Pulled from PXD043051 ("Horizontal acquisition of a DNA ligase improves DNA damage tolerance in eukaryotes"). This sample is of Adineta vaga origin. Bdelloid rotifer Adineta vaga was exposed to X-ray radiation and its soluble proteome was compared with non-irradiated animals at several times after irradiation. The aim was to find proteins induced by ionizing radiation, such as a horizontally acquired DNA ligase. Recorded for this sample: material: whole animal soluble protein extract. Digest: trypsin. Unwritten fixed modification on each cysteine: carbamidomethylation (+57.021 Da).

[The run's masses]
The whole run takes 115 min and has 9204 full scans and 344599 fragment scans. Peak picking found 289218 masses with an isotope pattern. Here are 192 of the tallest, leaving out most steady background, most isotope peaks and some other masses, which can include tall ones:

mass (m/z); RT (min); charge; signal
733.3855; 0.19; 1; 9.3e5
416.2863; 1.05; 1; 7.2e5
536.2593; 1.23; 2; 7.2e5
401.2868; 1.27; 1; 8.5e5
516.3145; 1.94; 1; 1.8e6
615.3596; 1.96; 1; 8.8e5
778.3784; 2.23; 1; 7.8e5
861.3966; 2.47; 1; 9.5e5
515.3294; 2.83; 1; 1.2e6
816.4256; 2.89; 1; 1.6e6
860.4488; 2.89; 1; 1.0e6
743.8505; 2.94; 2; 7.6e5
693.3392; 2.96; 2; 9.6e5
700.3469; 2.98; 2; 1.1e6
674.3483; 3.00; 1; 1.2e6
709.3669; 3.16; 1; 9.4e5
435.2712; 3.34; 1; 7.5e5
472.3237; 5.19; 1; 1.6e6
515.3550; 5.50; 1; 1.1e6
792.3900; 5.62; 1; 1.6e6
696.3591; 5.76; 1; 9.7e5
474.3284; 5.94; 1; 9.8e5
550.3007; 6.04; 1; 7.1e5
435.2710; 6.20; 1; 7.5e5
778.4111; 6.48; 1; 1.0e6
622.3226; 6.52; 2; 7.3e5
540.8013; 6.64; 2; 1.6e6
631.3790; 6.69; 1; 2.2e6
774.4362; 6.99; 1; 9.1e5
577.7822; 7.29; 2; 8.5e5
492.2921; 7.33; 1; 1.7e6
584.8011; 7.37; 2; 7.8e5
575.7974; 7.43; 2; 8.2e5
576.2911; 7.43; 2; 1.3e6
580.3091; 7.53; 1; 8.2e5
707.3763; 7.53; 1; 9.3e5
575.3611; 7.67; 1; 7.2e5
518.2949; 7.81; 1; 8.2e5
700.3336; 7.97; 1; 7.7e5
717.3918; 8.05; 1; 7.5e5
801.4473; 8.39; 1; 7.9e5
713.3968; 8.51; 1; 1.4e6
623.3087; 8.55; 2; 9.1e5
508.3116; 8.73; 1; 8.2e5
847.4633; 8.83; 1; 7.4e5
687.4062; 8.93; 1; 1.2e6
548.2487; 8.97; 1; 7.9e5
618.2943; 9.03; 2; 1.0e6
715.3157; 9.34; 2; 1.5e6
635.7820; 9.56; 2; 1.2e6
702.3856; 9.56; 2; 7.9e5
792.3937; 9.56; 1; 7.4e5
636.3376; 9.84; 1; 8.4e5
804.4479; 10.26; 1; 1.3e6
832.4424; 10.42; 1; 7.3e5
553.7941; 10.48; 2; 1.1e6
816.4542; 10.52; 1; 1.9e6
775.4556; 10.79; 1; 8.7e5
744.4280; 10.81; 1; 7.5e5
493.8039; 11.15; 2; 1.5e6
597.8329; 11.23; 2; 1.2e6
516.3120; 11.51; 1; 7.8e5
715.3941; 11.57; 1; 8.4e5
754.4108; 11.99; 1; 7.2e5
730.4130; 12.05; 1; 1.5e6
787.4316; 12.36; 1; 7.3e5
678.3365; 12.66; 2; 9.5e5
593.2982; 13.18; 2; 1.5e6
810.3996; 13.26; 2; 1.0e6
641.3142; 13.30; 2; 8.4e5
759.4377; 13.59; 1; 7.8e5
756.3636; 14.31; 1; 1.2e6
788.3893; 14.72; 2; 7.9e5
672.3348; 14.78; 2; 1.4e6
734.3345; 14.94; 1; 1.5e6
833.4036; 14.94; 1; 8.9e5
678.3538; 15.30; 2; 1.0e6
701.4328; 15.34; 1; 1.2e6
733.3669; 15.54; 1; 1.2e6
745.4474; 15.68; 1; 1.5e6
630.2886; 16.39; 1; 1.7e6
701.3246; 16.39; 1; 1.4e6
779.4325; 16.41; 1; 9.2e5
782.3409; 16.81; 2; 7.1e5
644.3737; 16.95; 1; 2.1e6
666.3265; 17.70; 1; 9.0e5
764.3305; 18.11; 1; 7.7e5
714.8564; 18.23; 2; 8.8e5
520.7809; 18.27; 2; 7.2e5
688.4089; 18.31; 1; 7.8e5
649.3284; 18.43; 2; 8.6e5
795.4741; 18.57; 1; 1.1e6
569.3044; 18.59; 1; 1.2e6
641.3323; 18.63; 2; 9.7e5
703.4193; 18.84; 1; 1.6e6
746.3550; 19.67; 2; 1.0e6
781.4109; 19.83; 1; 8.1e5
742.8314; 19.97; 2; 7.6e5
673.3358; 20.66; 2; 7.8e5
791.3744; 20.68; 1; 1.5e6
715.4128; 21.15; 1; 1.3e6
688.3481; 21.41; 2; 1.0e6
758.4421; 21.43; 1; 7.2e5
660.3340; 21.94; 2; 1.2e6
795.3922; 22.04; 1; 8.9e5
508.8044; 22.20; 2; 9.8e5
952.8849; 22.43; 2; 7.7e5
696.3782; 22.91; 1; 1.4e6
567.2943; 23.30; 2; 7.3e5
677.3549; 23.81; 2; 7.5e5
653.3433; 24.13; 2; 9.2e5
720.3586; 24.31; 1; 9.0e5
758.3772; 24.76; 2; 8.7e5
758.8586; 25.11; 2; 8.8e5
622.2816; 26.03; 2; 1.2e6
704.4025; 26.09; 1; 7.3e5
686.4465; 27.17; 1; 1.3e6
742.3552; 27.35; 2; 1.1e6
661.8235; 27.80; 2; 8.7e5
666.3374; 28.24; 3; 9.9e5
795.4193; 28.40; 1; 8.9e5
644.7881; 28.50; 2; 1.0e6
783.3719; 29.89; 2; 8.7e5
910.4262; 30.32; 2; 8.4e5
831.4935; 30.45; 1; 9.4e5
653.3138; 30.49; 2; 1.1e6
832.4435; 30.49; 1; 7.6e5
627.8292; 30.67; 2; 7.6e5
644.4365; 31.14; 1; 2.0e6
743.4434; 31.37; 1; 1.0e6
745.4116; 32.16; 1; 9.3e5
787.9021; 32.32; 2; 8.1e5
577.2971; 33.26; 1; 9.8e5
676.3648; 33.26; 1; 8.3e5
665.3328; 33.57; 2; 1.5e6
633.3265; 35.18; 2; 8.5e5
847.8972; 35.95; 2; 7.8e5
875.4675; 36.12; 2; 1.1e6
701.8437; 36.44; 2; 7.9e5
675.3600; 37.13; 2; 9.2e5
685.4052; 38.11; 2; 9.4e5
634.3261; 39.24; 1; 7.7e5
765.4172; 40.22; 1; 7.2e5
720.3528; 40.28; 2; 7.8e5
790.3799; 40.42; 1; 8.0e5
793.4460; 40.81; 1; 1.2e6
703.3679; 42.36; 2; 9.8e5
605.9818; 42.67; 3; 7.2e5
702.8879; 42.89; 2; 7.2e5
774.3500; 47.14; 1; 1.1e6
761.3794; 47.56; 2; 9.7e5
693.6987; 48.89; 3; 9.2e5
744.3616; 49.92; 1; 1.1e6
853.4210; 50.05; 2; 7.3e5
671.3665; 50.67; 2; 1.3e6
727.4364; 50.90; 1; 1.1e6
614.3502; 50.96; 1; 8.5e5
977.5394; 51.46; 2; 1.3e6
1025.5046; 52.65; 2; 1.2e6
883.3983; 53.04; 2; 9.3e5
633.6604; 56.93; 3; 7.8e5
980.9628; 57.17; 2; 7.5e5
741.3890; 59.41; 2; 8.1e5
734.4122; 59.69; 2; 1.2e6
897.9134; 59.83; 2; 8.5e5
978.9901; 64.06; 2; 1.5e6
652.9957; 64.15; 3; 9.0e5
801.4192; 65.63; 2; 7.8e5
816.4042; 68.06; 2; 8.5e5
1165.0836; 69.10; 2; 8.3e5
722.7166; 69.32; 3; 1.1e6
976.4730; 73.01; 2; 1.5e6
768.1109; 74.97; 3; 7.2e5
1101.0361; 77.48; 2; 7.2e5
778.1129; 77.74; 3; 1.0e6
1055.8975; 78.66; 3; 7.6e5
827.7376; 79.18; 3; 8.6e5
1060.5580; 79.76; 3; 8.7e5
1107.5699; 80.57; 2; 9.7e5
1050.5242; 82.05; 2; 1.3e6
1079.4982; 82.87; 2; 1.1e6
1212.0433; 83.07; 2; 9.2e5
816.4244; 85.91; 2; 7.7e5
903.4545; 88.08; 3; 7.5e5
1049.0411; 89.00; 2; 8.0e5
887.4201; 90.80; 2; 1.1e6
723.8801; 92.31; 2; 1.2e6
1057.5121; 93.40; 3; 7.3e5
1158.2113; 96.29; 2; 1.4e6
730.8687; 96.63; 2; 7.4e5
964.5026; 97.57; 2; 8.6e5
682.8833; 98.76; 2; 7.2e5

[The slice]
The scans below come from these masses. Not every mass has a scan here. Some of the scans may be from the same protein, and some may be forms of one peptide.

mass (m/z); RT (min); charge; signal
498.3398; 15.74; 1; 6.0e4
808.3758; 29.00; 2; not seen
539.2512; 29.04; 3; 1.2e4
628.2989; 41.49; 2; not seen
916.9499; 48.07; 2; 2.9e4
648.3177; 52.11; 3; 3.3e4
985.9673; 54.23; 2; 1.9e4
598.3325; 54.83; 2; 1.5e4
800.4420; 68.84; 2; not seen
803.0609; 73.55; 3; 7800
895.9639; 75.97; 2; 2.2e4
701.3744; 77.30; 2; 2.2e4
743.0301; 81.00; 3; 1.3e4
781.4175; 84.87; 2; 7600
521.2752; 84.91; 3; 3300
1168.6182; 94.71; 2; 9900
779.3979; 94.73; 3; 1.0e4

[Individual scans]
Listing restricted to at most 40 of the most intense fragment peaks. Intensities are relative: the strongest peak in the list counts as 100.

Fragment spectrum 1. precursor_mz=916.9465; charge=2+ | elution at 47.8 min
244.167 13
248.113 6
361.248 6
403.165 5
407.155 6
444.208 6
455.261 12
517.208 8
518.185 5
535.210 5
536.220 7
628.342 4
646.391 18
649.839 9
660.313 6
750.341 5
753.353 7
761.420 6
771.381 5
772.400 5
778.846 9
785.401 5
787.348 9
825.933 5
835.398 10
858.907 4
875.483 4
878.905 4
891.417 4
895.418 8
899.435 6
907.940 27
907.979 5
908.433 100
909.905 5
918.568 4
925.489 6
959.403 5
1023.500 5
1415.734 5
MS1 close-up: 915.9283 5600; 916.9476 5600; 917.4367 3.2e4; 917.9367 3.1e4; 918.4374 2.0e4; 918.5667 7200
Peak identities: 361.25 y3; 403.17 b3-NH3; 407.16 int. YQD; 517.21 b4-H2O; 518.19 b4-NH3; 535.21 b4; 646.39 y5; 649.84 y11++; 761.42 y6; 771.38 y13++; 778.85 b13-NH3++; 787.35 b13++; 891.42 b8-H2O; 907.94 parent-H2O++; 908.43 parent-NH3++
Proposed peptide: QYQDFGGLYDRETLK
Reliability: 0.90

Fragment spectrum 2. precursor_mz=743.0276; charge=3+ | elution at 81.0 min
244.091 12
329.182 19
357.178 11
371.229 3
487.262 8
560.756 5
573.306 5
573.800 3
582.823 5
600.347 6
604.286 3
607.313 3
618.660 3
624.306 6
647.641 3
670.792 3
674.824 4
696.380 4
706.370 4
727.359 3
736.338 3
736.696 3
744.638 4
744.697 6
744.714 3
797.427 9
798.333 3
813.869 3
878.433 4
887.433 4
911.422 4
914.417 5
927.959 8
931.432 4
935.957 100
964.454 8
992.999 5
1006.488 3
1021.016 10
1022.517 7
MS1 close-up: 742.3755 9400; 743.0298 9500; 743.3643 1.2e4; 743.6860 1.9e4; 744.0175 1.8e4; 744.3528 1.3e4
Peak identities: 244.09 b3; 329.18 a4; 357.18 b4; 696.38 y5; 797.43 y6; 878.43 y14-H2O++; 887.43 y14++; 935.96 y15++; 1021.02 y17++
Proposed peptide: DAGIPENDRDAIYTFFINR
Reliability: 0.90

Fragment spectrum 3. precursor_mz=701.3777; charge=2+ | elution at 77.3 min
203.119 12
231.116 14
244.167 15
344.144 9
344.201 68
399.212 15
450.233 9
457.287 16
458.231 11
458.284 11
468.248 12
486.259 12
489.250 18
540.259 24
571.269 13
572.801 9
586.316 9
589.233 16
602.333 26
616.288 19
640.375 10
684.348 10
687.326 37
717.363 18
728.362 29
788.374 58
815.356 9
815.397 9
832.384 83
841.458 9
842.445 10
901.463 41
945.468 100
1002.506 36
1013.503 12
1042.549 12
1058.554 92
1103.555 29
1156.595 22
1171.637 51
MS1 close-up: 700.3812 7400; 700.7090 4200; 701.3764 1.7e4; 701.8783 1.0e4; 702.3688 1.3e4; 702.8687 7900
Peak identities: 203.12 a2; 231.12 b2; 244.17 y2; 344.14 int. IDD; 344.20 b3; 457.29 b4; 489.25 y4; 586.32 y10++; 602.33 y5; 717.36 y6; 815.36 y7-NH3; 832.38 y7; 945.47 y8; 1058.55 y9; 1171.64 y10
Proposed peptide: MVILIDDLNMPK
Reliability: 0.99

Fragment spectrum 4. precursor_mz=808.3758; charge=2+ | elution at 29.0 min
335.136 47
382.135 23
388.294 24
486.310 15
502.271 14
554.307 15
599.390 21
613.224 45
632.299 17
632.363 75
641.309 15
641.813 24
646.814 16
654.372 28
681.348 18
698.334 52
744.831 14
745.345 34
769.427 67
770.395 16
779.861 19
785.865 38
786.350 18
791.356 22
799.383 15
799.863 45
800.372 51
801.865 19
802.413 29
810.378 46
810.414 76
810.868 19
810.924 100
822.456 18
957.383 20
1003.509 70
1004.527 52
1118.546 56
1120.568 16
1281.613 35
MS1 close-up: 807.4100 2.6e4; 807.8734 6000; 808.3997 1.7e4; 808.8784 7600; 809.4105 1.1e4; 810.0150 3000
Peak identities: 335.14 b3; 382.14 int. HED; 388.29 y3; 502.27 y8++; 613.22 b5; 632.30 y10-H2O++; 632.36 y5; 641.31 y10++; 641.81 y10++ 13C; 698.33 y11++; 769.43 y6; 779.86 y12++; 799.38 parent-H2O++; 799.86 parent-NH3++; 1003.51 y8; 1118.55 y9; 1281.61 y10
Proposed peptide: GYNYDSFHEDLKK
Reliability: 0.99

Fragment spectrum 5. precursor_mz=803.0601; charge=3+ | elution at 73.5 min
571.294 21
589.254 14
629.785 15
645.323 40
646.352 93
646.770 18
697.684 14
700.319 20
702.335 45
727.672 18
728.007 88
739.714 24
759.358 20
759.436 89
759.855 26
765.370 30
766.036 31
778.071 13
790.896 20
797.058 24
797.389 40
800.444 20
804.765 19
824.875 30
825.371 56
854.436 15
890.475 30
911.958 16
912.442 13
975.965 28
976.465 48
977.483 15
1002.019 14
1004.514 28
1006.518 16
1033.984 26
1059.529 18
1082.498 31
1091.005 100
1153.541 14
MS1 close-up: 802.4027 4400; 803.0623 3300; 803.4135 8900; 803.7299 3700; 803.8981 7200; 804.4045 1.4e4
Peak identities: no assignments
Proposed peptide: no confident match

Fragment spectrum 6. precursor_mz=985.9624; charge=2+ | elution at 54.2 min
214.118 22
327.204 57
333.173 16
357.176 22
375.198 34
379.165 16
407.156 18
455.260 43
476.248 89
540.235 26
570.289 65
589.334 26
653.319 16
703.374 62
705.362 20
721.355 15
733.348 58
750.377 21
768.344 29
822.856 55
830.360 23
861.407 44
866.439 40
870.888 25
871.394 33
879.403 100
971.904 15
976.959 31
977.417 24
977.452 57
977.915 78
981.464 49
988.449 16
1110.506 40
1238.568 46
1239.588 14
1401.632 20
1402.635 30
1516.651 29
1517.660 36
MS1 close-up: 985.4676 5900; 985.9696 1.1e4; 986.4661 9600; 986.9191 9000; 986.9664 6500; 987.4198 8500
Peak identities: 214.12 b2; 327.20 b3; 357.18 int. LQD; 375.20 y3; 407.16 int. QDY; 455.26 b4; 476.25 y4; 570.29 b5; 589.33 y5; 703.37 y6; 733.35 b6; 822.86 y13++; 861.41 b7; 866.44 y7; 870.89 y14-NH3++; 871.39 y14-NH3++ 13C; 879.40 y14++; 976.96 parent-H2O++; 977.45 parent-NH3++; 981.46 y8; 1110.51 y9; 1238.57 y10; 1401.63 y11; 1402.64 y11 13C; 1516.65 y12; 1517.66 y12 13C
Proposed peptide: NVLQDYQEDYNLTNNK
Reliability: 0.99

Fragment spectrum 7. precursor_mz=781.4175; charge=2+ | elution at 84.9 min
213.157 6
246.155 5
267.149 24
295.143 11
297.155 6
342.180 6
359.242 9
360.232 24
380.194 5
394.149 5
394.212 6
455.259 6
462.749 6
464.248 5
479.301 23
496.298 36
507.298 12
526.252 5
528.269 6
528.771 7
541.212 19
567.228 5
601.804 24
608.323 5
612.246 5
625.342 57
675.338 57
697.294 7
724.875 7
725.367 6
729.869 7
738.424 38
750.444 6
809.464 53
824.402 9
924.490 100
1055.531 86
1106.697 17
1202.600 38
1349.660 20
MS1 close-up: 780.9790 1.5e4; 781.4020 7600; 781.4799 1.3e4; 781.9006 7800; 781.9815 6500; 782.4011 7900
Peak identities: 213.16 b2; 246.16 y2; 267.15 int. FF-CO; 295.14 int. FF; 359.24 y3; 360.23 b3; 380.19 int. IEH; 394.21 int. VFF; 462.75 y8++; 479.30 a4; 496.30 y4; 507.30 b4; 528.27 y9++; 528.77 y9++ 13C; 541.21 int. FFMD; 601.80 y10++; 625.34 y5; 675.34 y11++; 724.88 y12++; 738.42 y6; 809.46 y7; 824.40 b7; 924.49 y8; 1055.53 y9; 1202.60 y10; 1349.66 y11
Proposed peptide: LVFFMDAIEHIAR
Reliability: 0.99

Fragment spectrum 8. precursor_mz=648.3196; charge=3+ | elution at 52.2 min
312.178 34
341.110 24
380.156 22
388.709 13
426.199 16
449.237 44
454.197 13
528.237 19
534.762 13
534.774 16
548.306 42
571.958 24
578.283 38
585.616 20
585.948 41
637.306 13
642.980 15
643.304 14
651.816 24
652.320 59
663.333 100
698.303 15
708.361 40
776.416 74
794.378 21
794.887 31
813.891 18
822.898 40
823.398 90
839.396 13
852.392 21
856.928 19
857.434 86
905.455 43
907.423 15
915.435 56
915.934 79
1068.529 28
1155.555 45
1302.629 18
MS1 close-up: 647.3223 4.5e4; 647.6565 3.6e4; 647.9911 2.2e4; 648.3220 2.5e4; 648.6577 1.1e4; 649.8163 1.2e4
Peak identities: 312.18 y2; 388.71 y6++; 449.24 y3; 528.24 b6; 534.76 y8++; 548.31 y4; 578.28 y9++; 643.30 y10-NH3++; 651.82 y10++; 663.33 y5; 708.36 y11++; 776.42 y6; 794.38 y13++; 794.89 y13++ 13C; 813.89 y14-H2O++; 822.90 y14++; 905.46 y7; 915.44 y16++; 915.93 y16++ 13C; 1068.53 y8; 1155.56 y9; 1302.63 y10
Proposed peptide: LGQGGDLFSYEIDVHHR
Reliability: 0.99

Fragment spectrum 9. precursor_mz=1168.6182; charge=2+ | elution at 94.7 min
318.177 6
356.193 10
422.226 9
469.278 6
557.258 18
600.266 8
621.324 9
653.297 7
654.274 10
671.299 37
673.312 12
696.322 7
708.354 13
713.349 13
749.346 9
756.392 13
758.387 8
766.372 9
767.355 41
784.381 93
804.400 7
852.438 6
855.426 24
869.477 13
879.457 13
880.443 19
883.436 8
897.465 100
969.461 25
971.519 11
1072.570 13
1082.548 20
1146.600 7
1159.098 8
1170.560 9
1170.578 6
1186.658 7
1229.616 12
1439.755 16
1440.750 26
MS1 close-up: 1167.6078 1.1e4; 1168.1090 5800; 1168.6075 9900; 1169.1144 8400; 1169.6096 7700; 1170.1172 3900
Peak identities: 356.19 int. QNI; 422.23 y4; 469.28 int. QNIL; 557.26 b5; 621.32 y6; 653.30 b6-H2O; 654.27 b6-NH3; 671.30 b6; 708.35 y7; 756.39 a7; 766.37 b7-H2O; 767.36 b7-NH3; 784.38 b7; 855.43 y8; 869.48 a8; 879.46 b8-H2O; 880.44 b8-NH3; 897.47 b8; 969.46 y9; 1082.55 y10; 1229.62 y11; 1439.76 y13; 1440.75 y13 13C
Proposed peptide: LADEQNILPLFLNFSAQTSSK
Reliability: 0.99

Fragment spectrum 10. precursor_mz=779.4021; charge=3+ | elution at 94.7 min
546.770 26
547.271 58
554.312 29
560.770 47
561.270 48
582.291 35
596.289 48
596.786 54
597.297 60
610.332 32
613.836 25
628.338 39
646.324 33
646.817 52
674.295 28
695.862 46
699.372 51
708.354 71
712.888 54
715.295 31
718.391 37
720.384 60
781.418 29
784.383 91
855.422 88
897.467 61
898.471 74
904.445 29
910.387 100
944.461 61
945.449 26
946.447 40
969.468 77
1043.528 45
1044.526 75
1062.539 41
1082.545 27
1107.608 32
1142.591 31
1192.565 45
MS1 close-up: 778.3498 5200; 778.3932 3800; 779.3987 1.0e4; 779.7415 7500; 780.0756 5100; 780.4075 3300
Same neutral mass as scan 9, in a different charge state and at about the same time. Recurring here: that scan's b7, b8, y7, y8, y9 and y10.
Peak identities: 708.35 y7; 720.38 y13++; 784.38 b7; 855.42 y8; 897.47 b8; 969.47 y9; 1082.55 y10; 1107.61 b10
Proposed peptide: LADEQNILPLFLNFSAQTSSK
Reliability: 0.90

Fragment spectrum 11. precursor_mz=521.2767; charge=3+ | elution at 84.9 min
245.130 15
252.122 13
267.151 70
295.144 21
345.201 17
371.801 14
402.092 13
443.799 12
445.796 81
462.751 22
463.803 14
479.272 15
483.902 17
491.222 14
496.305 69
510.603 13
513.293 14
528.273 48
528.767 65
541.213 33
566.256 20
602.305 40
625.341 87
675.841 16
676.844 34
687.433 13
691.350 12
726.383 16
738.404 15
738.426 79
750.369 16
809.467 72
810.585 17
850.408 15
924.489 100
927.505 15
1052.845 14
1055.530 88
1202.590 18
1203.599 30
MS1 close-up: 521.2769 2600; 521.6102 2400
Same neutral mass as scan 7, in a different charge state and at about the same time. The peaks in common include scan 7's y5, y6, y7, y8, y8++, y9, y9++ and y10.
Peak identities: 267.15 int. FF-CO; 295.14 int. FF; 462.75 y8++; 479.27 y4-NH3; 496.31 y4; 528.27 y9++; 541.21 int. FFMD; 602.31 b10++; 625.34 y5; 738.43 y6; 809.47 y7; 924.49 y8; 1055.53 y9; 1202.59 y10; 1203.60 b10
Proposed peptide: LVFFMDAIEHIAR
Reliability: 0.99

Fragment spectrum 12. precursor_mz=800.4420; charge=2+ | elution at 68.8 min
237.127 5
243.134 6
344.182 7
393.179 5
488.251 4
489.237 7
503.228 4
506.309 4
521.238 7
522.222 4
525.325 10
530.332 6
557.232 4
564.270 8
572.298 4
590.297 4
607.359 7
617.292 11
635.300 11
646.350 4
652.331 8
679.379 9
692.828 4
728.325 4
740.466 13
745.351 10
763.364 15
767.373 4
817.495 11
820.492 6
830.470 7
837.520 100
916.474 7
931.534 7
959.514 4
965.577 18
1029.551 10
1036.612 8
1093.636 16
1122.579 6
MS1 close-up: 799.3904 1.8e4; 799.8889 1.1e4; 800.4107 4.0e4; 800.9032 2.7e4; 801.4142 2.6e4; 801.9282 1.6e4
Peak identities: 243.13 b2; 344.18 b3; 393.18 int. TYGA; 489.24 b4-H2O; 530.33 y4; 564.27 b5; 617.29 b6-H2O; 635.30 b6; 679.38 y12++; 740.47 y6; 745.35 b7-H2O; 763.36 b7; 820.49 y7-NH3; 837.52 y7; 965.58 y8; 1036.61 y9; 1093.64 y10
Proposed peptide: LETYGAQPPIELLR
Reliability: 0.50
Could also be: LETYGAQPPIELIR, 0.50
The sequence fits with Ile and with Leu.

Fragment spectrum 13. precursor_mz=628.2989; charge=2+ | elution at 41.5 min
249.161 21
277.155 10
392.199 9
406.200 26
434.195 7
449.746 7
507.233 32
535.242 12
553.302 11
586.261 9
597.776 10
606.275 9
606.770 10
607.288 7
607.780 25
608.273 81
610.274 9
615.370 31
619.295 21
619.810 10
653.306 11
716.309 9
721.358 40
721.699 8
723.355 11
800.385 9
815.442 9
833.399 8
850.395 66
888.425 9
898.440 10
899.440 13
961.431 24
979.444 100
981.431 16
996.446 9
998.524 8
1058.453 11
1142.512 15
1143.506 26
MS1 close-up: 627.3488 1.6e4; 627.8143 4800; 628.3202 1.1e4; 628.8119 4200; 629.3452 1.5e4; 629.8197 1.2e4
Peak identities: 249.16 a2; 277.16 b2; 392.20 y3; 406.20 b3; 507.23 y4; 535.24 b4; 608.27 y5; 619.30 parent-H2O++; 721.36 y6; 850.40 y7; 961.43 y8-H2O; 979.44 y8; 1142.51 y9
Proposed peptide: LYEEITDMNK
Reliability: 0.99

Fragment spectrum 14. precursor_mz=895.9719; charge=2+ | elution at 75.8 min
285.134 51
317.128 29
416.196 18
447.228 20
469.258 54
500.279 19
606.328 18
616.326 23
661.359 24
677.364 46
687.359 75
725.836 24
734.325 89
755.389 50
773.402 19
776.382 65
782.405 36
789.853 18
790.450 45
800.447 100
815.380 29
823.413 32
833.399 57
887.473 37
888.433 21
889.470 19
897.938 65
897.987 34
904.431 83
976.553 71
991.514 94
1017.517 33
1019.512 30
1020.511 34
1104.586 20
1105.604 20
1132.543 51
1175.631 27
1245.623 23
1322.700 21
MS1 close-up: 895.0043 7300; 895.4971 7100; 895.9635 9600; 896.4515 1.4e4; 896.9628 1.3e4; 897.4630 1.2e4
Peak identities: 285.13 b2; 469.26 b4; 616.33 b5; 687.36 b6; 800.45 b7; 823.41 y7; 887.47 parent-NH3++; 991.51 y9; 1104.59 y10; 1175.63 y11; 1322.70 y12
Proposed peptide: HFAIFAIPAPSEYSLK
Reliability: 0.90

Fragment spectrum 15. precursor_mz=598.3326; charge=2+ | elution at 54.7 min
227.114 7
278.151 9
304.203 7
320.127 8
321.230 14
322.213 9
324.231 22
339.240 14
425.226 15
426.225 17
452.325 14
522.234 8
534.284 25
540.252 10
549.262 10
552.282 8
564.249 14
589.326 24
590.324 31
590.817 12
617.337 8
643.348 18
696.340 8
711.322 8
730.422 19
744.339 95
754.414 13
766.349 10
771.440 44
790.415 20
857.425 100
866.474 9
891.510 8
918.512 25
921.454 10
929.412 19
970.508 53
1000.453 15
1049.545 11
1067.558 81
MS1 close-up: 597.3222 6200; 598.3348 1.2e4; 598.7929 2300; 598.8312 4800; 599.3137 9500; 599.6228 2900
Peak identities: 278.15 y2; 320.13 int. FGD; 321.23 b3-H2O; 322.21 b3-NH3; 324.23 int. PII; 339.24 b3; 425.23 y3; 452.33 b4; 522.23 y4-H2O; 534.28 y9++; 540.25 y4; 589.33 parent-H2O++; 643.35 int. PIIFGD; 744.34 y6; 754.41 b7-NH3; 771.44 b7; 857.43 y7; 918.51 b8; 970.51 y8; 1049.55 b9; 1067.56 y9
Proposed peptide: KPIIFGDFMK
Reliability: 0.99

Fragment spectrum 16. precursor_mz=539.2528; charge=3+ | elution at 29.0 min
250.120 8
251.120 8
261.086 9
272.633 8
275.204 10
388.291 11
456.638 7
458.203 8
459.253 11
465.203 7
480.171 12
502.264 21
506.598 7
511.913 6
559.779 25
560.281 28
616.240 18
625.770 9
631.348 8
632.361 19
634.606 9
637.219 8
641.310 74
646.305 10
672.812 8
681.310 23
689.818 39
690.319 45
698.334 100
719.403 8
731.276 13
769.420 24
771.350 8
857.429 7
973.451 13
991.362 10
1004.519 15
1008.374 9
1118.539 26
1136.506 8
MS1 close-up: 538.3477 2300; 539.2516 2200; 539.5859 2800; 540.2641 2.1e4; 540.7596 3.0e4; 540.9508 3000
Same neutral mass as scan 4, in a different charge state and at about the same time. Recurring here: scan 4's y3, y5, y6, y8++, y9, y10++ and y11++.
Peak identities: 275.20 y2; 388.29 y3; 480.17 int. NYDS; 502.26 y8++; 559.78 y9++; 560.28 y9++ 13C; 632.36 y5; 641.31 y10++; 689.82 y11-NH3++; 690.32 y11-NH3++ 13C; 698.33 y11++; 769.42 y6; 771.35 y12-NH3++; 1118.54 y9
Proposed peptide: GYNYDSFHEDLKK
Reliability: 0.99

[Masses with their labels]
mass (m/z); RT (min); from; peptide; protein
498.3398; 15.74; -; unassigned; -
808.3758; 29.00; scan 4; GYNYDSFHEDLKK; AAA+ ATPase domain-containing protein (A0A814K4U0)
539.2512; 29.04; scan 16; GYNYDSFHEDLKK; AAA+ ATPase domain-containing protein (A0A814K4U0)
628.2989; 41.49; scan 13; LYEEITDMNK; AAA+ ATPase domain-containing protein (A0A814K4U0)
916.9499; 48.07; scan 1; QYQDFGGLYDRETLK; AAA+ ATPase domain-containing protein (A0A814K4U0)
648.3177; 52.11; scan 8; LGQGGDLFSYEIDVHHR; AAA+ ATPase domain-containing protein (A0A814K4U0)
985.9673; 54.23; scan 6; NVLQDYQEDYNLTNNK; AAA+ ATPase domain-containing protein (A0A814K4U0)
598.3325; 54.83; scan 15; KPIIFGDFMK; AAA+ ATPase domain-containing protein (A0A814K4U0)
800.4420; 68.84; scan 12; LETYGAQPPIELLR (I or L uncertain); AAA+ ATPase domain-containing protein (A0A814K4U0)
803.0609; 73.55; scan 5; unassigned; -
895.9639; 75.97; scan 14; HFAIFAIPAPSEYSLK; AAA+ ATPase domain-containing protein (A0A814K4U0)
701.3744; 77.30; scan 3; MVILIDDLNMPK; AAA+ ATPase domain-containing protein (A0A814K4U0)
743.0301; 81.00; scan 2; DAGIPENDRDAIYTFFINR; AAA+ ATPase domain-containing protein (A0A814K4U0)
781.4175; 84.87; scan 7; LVFFMDAIEHIAR; AAA+ ATPase domain-containing protein (A0A814K4U0)
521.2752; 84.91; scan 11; LVFFMDAIEHIAR; AAA+ ATPase domain-containing protein (A0A814K4U0)
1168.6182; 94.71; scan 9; LADEQNILPLFLNFSAQTSSK; AAA+ ATPase domain-containing protein (A0A814K4U0)
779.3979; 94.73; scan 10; LADEQNILPLFLNFSAQTSSK; AAA+ ATPase domain-containing protein (A0A814K4U0)

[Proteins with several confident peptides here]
- Scans 1, 2, 3, 4, 6, 7, 8, 9, 10, 11, 12, 13, 14, 15 and 16: 12 peptides of AAA+ ATPase domain-containing protein (EDS130_LOCUS13316, A0A814K4U0, Adineta ricciae). These scans cover residues 2025-2041, 2109-2129, 2155-2195, 2225-2240, 2366-2375, 2384-2393, 2396-2411, 2415-2427, 2472-2484 and 2546-2564 of its 4143 residues.